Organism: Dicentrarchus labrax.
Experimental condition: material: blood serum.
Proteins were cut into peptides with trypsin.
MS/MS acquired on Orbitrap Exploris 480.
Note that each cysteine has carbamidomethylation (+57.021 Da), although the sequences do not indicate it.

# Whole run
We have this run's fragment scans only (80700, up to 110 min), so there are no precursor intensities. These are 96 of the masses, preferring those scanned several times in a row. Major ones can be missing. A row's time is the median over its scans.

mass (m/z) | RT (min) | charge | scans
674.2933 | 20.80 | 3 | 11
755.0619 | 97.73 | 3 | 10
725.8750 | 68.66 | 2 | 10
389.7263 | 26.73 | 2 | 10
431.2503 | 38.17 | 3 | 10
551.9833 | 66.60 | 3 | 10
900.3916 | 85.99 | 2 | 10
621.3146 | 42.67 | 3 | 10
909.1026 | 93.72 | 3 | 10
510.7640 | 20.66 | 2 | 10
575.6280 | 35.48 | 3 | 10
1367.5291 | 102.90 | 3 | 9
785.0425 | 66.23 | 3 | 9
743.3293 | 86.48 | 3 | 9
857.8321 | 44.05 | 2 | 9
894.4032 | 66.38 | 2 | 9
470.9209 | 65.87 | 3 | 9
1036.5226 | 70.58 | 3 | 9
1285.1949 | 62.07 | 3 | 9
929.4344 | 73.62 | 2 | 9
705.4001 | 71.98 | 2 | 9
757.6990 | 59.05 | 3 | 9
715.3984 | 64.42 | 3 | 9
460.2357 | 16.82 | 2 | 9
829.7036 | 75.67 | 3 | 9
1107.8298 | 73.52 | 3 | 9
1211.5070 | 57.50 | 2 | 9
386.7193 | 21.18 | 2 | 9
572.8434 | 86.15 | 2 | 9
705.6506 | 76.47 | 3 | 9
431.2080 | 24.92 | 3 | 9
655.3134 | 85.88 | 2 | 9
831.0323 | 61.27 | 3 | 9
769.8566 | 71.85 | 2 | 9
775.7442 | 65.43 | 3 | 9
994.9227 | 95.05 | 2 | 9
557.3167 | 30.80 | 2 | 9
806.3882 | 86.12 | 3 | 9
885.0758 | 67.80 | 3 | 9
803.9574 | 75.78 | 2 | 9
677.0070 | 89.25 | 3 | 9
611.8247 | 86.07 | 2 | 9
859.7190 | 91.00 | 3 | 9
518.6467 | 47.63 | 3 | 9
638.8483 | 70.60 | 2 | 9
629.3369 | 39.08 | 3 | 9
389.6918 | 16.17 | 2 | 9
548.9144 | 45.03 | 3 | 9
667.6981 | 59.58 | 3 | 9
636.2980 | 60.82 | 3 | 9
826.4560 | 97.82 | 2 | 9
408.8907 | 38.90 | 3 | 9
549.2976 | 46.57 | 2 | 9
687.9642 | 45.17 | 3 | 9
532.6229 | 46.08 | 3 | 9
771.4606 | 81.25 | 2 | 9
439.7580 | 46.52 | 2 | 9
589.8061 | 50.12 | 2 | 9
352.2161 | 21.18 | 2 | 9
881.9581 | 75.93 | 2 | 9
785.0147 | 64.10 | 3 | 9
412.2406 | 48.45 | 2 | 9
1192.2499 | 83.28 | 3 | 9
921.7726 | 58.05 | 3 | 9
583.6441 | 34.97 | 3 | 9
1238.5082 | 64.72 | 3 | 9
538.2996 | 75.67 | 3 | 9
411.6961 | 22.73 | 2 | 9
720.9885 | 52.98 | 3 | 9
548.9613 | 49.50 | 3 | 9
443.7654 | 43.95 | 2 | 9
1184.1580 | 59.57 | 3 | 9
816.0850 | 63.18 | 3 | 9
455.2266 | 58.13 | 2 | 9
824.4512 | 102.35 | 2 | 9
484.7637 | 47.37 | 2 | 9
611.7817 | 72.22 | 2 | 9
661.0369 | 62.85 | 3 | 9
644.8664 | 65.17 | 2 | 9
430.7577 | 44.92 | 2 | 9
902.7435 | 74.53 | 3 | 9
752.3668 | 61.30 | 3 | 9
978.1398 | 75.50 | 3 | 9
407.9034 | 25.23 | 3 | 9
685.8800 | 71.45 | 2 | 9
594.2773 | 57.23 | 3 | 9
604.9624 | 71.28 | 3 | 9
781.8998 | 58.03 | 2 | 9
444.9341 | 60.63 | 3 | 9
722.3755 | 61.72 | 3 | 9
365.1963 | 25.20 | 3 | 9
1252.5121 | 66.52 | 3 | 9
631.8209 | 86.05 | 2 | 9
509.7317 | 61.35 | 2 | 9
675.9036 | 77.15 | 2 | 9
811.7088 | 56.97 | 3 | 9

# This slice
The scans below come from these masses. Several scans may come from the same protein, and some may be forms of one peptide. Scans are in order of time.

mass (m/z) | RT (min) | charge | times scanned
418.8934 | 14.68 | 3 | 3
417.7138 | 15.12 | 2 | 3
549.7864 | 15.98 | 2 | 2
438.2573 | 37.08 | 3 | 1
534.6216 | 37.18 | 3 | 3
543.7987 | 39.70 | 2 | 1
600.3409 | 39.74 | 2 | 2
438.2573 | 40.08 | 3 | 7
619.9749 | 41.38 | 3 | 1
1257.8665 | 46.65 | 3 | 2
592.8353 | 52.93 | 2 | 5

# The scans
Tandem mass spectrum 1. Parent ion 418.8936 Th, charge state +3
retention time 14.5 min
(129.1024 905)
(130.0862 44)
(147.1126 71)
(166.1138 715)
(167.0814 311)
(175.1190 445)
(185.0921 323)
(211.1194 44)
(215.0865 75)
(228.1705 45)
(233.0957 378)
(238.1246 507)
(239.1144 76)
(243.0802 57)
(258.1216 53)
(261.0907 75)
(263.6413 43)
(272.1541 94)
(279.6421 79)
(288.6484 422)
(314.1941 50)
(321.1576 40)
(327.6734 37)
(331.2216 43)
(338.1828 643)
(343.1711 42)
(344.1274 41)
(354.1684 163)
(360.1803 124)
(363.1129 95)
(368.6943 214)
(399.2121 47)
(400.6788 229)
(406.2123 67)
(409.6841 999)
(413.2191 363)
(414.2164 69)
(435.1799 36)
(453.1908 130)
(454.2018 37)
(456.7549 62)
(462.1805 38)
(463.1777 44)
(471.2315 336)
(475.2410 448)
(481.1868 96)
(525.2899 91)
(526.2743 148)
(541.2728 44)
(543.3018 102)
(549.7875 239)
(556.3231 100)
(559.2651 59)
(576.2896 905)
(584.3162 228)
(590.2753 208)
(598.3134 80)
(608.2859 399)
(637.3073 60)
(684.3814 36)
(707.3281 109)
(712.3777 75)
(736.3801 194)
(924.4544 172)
Fragment matches:
y2(2+)	166.1138
y1	175.1190
prec-NH3(3+)	413.2191
b5	471.2315
y10(2+)	549.7875
b6	584.3162
b9	924.4544
y4-NH3	526.2743
y4	543.3018
a6	556.3231
y4(2+)	272.1541
y4-H2O	525.2899
b7	712.3777
y8(2+)	456.7549
y2-NH3	314.1941
y10-NH3(2+)	541.2728
y2	331.2216
y4-NH3(2+)	263.6413
b3	343.1711
y5-NH3(2+)	327.6734
b5-NH3	454.2018
a7	684.3814
Likeliest peptide: RGEAGLQPDRR
Estimated confidence: very high, 99%
From: B30.2/SPRY domain-containing protein (si:ch211-14a17.10, A0A8P4GA14)

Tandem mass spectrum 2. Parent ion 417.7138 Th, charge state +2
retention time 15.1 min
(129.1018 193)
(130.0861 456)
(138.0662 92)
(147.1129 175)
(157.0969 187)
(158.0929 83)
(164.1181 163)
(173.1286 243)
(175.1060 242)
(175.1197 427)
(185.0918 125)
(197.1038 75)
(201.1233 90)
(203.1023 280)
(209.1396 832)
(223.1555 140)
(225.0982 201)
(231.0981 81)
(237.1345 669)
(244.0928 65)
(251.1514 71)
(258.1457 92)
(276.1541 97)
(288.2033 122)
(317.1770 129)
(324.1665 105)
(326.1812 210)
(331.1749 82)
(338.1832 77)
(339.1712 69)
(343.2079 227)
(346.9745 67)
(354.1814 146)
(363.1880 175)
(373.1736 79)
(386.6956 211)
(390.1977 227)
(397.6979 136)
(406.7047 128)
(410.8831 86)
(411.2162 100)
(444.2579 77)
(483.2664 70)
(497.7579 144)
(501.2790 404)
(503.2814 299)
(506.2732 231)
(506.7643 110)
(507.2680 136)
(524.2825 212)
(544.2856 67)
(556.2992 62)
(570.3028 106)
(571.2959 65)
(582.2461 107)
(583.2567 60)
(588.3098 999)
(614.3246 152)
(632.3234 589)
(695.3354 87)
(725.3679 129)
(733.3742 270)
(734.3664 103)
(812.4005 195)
Fragment matches:
y5	632.3234
y1-NH3	130.0861
y4	503.2814
b2	203.1023
y6	733.3742
a2	175.1060
y3	390.1977
y1-H2O	129.1018
y1	147.1129
b2-H2O	185.0918
y2	276.1541
y2-H2O	258.1457
y3-NH3	373.1736
Likeliest peptide: TTELNEK
Estimated confidence: very high, 99%
From: B30.2/SPRY domain-containing protein (si:ch211-14a17.10, A0A8P4GA14)

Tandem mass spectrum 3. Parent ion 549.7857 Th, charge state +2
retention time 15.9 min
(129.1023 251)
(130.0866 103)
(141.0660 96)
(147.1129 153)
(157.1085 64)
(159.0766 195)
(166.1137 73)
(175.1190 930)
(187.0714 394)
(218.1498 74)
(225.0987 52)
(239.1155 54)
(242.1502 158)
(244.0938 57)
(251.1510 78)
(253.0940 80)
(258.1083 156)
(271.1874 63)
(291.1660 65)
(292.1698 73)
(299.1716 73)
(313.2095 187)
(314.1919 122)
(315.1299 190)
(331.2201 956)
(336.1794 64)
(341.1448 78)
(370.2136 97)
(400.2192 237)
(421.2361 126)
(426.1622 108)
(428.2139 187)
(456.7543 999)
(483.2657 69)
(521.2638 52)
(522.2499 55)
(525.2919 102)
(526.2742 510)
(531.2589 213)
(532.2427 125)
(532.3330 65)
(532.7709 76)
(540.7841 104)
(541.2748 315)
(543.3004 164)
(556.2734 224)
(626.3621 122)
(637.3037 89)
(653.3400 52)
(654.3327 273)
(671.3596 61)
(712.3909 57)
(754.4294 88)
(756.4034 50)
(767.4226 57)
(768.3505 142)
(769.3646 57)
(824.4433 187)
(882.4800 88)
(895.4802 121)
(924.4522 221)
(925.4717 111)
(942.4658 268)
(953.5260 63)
Against scan 1, the neutral mass is about 156.10 Da lighter. Shared peaks include that scan's y1, y2, y4 and y8(2+). Moved by the same mass: that scan's b3 to 187.0714 (b2 here), b5 to 315.1299 (b4 here), b6 to 428.2139 (b5 here), b7 to 556.2734 (b6 here), b9 to 768.3505 (b8 here).
Fragment matches:
y8(2+)	456.7543
y2	331.2201
y1	175.1190
y4-NH3	526.2742
b2	187.0714
prec-NH3(2+)	541.2748
y5-NH3	654.3327
a5	400.2192
b6	556.2734
b9	924.4522
a2	159.0766
b4	315.1299
b5	428.2139
y7-NH3	824.4433
y2-H2O	313.2095
y4	543.3004
internal LQ	242.1502
b3	258.1083
b8	768.3505
y7(2+)	421.2361
y2-NH3	314.1919
y8-NH3	895.4802
prec-H2O(2+)	540.7841
y4-H2O	525.2919
internal QPD	341.1448
internal GLQ	299.1716
y5(2+)	336.1794
y1-H2O	157.1085
y5	671.3596
y6-NH3	767.4226
Likeliest peptide: GEAGLQPDRR
Estimated confidence: very high, 99%
From: B30.2/SPRY domain-containing protein (si:ch211-14a17.10, A0A8P4GA14)

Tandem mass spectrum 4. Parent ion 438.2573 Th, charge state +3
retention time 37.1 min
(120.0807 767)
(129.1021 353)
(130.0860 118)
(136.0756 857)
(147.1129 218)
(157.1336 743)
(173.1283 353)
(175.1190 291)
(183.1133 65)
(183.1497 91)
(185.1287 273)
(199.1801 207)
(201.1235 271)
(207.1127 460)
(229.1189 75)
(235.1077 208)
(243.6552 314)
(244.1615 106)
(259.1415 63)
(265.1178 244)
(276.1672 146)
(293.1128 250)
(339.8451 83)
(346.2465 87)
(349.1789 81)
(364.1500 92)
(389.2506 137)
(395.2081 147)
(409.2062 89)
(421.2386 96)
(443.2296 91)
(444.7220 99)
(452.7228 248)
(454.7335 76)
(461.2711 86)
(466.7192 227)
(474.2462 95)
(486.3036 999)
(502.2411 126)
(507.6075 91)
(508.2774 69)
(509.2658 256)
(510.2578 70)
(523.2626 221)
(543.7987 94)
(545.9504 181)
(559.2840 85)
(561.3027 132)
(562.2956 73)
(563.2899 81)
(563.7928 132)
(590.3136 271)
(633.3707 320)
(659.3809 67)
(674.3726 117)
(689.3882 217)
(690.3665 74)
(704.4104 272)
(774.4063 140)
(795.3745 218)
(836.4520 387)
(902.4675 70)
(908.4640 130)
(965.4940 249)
Fragment matches:
y1-H2O	129.1021
y1	147.1129
a2	199.1801
y6	774.4063
y1-NH3	130.0860
y9(2+)	543.7987
y7-NH3(2+)	443.2296
y7	902.4675
y8(2+)	508.2774
y5	659.3809
Likeliest peptide: IIALQDQLDRK
Estimated confidence: high, 90%
From: B30.2/SPRY domain-containing protein (si:ch211-14a17.10, A0A8P4GA14)

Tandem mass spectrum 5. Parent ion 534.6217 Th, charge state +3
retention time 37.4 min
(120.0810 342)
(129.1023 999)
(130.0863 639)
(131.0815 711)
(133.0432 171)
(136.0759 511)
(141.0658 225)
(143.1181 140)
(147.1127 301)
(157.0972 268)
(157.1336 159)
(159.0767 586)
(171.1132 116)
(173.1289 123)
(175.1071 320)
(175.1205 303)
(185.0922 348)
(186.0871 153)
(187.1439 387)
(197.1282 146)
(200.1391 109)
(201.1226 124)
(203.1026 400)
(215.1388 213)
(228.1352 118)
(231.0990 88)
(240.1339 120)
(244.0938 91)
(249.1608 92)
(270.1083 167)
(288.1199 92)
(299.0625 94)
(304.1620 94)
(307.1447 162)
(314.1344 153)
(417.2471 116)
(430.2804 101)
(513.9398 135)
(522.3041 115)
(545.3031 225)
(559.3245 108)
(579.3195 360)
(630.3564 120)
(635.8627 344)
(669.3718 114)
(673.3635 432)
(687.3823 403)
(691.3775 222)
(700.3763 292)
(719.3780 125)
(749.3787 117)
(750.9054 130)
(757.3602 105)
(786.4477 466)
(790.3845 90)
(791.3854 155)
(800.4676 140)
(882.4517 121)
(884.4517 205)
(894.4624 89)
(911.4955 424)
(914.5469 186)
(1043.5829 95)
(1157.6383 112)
Relative to scan 2, the neutral mass is about 767.43 Da heavier. The peaks in common include that scan's b2. Moved by the same mass: that scan's y1 to 914.5469 (y7 here), y2 to 1043.5829 (y8 here), y3 to 1157.6383 (y9 here).
Fragment matches:
y6	786.4477
y5	673.3635
b8-H2O	911.4955
b2	203.1026
y9(2+)	579.3195
b2-H2O	185.0922
y10(2+)	635.8627
a2	175.1071
y1	175.1205
y11(2+)	700.3763
y4	545.3031
y11-H2O(2+)	691.3775
y7	914.5469
b3-H2O	314.1344
y12(2+)	750.9054
y3	417.2471
y8(2+)	522.3041
y9	1157.6383
y8	1043.5829
y2	304.1620
Likeliest peptide: TTELNEKIQQIER
Estimated confidence: very high, 99%
From: B30.2/SPRY domain-containing protein (si:ch211-14a17.10, A0A8P4GA14)

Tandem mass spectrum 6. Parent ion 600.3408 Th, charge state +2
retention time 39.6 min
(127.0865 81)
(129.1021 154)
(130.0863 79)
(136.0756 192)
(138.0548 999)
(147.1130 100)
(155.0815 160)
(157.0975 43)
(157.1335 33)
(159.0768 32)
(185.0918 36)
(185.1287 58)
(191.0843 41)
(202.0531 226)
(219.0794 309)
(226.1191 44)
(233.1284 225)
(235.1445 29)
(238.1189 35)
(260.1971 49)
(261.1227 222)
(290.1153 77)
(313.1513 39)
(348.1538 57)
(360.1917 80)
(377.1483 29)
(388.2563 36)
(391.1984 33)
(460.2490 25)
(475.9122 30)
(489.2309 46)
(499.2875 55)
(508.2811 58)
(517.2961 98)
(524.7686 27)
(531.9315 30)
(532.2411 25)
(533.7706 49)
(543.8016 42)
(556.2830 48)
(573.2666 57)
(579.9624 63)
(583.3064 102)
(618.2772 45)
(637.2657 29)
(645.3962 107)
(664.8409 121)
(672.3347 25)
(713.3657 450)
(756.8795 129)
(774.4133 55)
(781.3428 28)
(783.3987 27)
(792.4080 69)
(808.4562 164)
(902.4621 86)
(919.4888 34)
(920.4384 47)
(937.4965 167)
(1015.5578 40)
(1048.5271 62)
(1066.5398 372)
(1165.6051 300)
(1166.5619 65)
Relative to scan 4, this peptide measures about 113.08 Da lighter. The peaks in common include scan 4's y1, y6, y7, y8(2+) and y9(2+).
Fragment matches:
y1-H2O	129.1021
y1	147.1130
y7	902.4621
y1-NH3	130.0863
b2	185.1287
y8(2+)	508.2811
y6	774.4133
y9(2+)	543.8016
y8	1015.5578
a2	157.1335
Likeliest peptide: IALQDQLDRK
Estimated confidence: moderate, 75%
From: B30.2/SPRY domain-containing protein (si:ch211-14a17.10, A0A8P4GA14), if the peptide is right

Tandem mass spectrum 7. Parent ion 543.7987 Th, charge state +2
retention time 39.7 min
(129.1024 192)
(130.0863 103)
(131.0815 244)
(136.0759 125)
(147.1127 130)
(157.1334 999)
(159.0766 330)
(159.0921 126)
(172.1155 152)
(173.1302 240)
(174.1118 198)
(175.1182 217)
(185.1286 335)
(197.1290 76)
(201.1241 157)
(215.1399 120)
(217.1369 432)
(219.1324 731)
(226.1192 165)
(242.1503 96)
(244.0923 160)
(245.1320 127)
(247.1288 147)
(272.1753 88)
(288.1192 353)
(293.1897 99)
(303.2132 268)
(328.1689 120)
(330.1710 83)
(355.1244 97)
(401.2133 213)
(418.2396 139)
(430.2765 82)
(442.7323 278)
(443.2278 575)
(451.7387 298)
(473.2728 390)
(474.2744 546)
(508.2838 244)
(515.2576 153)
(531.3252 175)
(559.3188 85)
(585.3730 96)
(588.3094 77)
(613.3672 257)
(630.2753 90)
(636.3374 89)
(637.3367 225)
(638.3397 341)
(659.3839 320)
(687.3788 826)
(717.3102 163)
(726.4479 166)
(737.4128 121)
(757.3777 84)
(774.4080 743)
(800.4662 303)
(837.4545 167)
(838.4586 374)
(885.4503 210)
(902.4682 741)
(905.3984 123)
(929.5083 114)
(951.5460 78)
Compared with scan 4, the neutral mass is about 226.17 Da lighter. Shared peaks include that scan's y1, y5, y6, y7 and y8(2+).
Fragment matches:
a2	157.1334
y6	774.4080
y7	902.4682
y7-NH3(2+)	443.2278
b2	185.1286
y5	659.3839
y7(2+)	451.7387
y7-H2O(2+)	442.7323
y2	303.2132
y8(2+)	508.2838
y3-NH3	401.2133
y7-NH3	885.4503
y1-H2O	129.1024
y4	531.3252
y3	418.2396
y1	147.1127
y1-NH3	130.0863
y6-NH3	757.3777
Likeliest peptide: ALQDQLDRK
Estimated confidence: very high, 99%
From: B30.2/SPRY domain-containing protein (si:ch211-14a17.10, A0A8P4GA14)

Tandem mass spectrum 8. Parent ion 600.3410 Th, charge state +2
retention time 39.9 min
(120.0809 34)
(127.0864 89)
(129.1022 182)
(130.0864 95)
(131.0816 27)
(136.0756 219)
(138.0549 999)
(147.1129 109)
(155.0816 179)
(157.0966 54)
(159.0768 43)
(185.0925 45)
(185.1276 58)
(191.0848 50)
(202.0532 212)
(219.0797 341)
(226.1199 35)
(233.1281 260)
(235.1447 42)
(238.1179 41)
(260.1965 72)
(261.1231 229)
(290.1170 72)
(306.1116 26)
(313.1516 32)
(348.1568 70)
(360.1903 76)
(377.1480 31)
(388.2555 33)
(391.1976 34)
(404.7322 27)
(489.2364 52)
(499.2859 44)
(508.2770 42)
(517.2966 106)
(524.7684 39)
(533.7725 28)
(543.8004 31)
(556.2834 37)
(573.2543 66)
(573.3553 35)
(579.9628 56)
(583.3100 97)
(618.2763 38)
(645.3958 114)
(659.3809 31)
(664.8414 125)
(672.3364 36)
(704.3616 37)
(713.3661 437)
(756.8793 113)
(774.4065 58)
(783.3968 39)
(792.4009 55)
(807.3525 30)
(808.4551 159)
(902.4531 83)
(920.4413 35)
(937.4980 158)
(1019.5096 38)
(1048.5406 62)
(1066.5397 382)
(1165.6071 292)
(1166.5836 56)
Against scan 4, the neutral mass is about 113.08 Da lighter. Shared peaks include scan 4's y1, y5, y6, y8(2+) and y9(2+).
Fragment matches:
y1-H2O	129.1022
y1	147.1129
y1-NH3	130.0864
y6	774.4065
b2	185.1276
y8(2+)	508.2770
y9(2+)	543.8004
y5	659.3809
Likeliest peptide: IALQDQLDRK
Estimated confidence: high, 85%
From: B30.2/SPRY domain-containing protein (si:ch211-14a17.10, A0A8P4GA14)

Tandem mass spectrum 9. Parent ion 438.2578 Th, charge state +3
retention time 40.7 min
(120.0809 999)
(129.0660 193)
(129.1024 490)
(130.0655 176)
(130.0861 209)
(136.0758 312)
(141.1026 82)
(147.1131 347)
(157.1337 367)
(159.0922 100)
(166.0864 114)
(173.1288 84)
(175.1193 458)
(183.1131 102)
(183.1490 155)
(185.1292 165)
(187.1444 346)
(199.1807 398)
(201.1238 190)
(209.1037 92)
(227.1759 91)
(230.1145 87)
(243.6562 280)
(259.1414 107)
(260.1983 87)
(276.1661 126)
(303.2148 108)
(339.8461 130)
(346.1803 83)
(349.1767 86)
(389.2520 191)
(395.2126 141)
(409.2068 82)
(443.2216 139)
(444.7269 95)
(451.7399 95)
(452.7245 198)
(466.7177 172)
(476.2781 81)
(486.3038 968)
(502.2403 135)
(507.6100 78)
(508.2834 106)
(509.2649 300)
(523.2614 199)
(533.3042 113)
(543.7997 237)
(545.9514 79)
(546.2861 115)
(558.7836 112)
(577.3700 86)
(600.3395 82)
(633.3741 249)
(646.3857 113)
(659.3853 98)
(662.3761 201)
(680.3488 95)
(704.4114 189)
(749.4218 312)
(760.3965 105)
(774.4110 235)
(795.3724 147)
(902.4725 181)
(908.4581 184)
Same precursor as scan 4, but 4 min later. Recurring here: that scan's y1, y5, y6, y7, y8(2+) and y9(2+).
Fragment matches:
y1-H2O	129.1024
a2	199.1807
y1	147.1131
y9(2+)	543.7997
y6	774.4110
y1-NH3	130.0861
y7	902.4725
y7-NH3(2+)	443.2216
y2	303.2148
y8(2+)	508.2834
y5	659.3853
y7(2+)	451.7399
b2	227.1759
y10(2+)	600.3395
Likeliest peptide: IIALQDQLDRK
Estimated confidence: very high, 99%
From: B30.2/SPRY domain-containing protein (si:ch211-14a17.10, A0A8P4GA14)

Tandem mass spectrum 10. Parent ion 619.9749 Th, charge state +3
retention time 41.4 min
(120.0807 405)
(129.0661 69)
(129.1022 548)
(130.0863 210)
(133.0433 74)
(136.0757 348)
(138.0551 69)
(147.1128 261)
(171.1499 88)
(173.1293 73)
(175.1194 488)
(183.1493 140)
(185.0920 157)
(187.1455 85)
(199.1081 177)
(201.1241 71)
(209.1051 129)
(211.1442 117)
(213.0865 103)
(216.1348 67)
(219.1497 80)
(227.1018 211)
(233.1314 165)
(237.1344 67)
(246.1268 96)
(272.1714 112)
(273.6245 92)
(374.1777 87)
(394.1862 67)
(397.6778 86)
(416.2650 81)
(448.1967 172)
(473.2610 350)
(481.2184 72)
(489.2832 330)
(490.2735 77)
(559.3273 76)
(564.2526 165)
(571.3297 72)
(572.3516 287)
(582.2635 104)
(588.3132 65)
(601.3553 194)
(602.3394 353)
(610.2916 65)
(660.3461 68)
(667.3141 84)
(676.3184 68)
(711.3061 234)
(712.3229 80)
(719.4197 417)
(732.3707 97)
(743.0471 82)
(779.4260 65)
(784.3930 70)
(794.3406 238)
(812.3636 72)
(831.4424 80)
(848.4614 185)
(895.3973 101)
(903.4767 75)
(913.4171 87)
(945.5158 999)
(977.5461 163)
Fragment matches:
y8	945.5158
y1	175.1194
y6	719.4197
Imm-F	120.0807
y8(2+)	473.2610
y5	572.3516
b8-H2O	794.3406
b7	711.3061
internal PE	227.1018
y7	848.4614
internal TP	199.1081
b9-H2O(2+)	448.1967
b6-H2O	564.2526
b2	209.1051
b6	582.2635
b9-H2O	895.3973
b9	913.4171
b8-H2O(2+)	397.6778
y3	416.2650
y7-NH3	831.4424
b8	812.3636
b5	481.2184
b4	394.1862
Likeliest peptide: HAANSTETTPEFGVLQR
Estimated confidence: very high, 99%
From: B30.2/SPRY domain-containing protein (si:ch211-14a17.10, A0A8P4GA14)

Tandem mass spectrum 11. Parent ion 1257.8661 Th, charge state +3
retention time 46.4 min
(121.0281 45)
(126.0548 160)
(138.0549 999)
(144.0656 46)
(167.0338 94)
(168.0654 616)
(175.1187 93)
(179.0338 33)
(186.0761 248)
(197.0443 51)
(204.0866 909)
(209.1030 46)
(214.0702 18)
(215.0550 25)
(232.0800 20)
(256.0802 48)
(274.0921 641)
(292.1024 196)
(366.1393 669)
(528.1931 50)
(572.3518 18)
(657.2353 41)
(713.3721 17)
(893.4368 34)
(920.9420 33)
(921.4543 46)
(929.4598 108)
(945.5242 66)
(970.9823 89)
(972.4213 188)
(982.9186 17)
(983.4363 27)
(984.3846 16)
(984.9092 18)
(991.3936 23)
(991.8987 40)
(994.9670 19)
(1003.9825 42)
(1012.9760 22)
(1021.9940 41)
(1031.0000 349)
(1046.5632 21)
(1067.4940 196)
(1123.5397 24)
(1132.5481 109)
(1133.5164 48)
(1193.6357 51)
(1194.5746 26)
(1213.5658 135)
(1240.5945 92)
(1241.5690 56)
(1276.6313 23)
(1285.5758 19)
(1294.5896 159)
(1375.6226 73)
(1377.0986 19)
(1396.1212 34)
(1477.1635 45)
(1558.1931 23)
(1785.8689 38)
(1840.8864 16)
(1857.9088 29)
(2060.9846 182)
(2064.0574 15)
Fragment matches:
HexNAc fragment	138.0549
HexNAc	204.0866
HexHexNAc	366.1393
NeuAc-H2O	274.0921
HexNAc-2H2O	168.0654
Y1(2+)	1031.0000
HexNAc-H2O	186.0761
NeuAc	292.1024
Y1	2060.9846
Y4(2+)	1294.5896
Y3(2+)	1213.5658
Y0(2+)	929.4598
y1	175.1187
Y5(2+)	1375.6226
Hex2HexNAc	528.1931
HexNAc fragment	144.0656
b2	209.1030
HexHexNAcNeuAc	657.2353
Y0	1857.9088
y9	1046.5632
y5	572.3518
Likeliest peptide: HAAN(HexNAc4Hex5NeuAc1)STETTPEFGVLQR
Estimated confidence: high, 90%
From: B30.2/SPRY domain-containing protein (si:ch211-14a17.10, A0A8P4GA14)

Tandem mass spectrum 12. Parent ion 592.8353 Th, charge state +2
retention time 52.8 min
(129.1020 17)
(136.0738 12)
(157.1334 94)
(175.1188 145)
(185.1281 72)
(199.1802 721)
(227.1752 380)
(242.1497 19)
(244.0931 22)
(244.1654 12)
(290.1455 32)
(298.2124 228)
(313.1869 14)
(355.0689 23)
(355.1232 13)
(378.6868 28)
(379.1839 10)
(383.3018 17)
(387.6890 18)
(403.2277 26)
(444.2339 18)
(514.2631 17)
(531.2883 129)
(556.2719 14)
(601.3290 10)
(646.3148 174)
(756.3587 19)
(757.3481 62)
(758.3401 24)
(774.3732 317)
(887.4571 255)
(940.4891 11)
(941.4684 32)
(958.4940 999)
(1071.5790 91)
Against scan 4, the neutral mass is about 128.09 Da lighter. Shifted by that mass, divided by the ion's charge: scan 4's y5 to 531.2883 (y4 here), y6 to 646.3148 (y5 here), y7 to 774.3732 (y6 here), y8(2+) to 444.2339 (y7(2+) here).
Fragment matches:
y8	958.4940
a2	199.1802
b2	227.1752
y6	774.3732
y7	887.4571
b3	298.2124
y5	646.3148
y1	175.1188
y4	531.2883
internal IA-CO	157.1334
y9	1071.5790
internal IA	185.1281
y6-NH3	757.3481
y8-NH3	941.4684
y2	290.1455
y6-H2O(2+)	378.6868
y3	403.2277
internal QD	244.0931
internal LQ	242.1497
y6-H2O	756.3587
y7(2+)	444.2339
y6(2+)	387.6890
y4-NH3	514.2631
internal ALQ	313.1869
y8-H2O	940.4891
Likeliest peptide: IIALQDQLDR
Estimated confidence: very high, 99%
From: B30.2/SPRY domain-containing protein (si:ch211-14a17.10, A0A8P4GA14)

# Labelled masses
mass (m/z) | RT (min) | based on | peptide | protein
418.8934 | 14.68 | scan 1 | RGEAGLQPDRR | si:ch211-14a17.10
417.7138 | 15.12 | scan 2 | TTELNEK | si:ch211-14a17.10
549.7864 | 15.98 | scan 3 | GEAGLQPDRR | si:ch211-14a17.10
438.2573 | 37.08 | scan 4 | IIALQDQLDRK | si:ch211-14a17.10
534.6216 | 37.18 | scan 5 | TTELNEKIQQIER | si:ch211-14a17.10
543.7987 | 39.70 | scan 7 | ALQDQLDRK | si:ch211-14a17.10
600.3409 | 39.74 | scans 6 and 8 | IALQDQLDRK | si:ch211-14a17.10
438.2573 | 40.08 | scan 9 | IIALQDQLDRK | si:ch211-14a17.10
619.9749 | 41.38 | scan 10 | HAANSTETTPEFGVLQR | si:ch211-14a17.10
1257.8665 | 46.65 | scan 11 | HAAN(HexNAc4Hex5NeuAc1)STETTPEFGVLQR | si:ch211-14a17.10
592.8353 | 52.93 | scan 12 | IIALQDQLDR | si:ch211-14a17.10

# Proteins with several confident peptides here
- Scans 1, 2, 3, 4, 5, 7, 8, 9, 10, 11 and 12: 9 peptides of B30.2/SPRY domain-containing protein (si:ch211-14a17.10, A0A8P4GA14). These scans cover residues 168-184, 190-202 and 230-251 of its 1580 residues. Scan 6 may belong here too.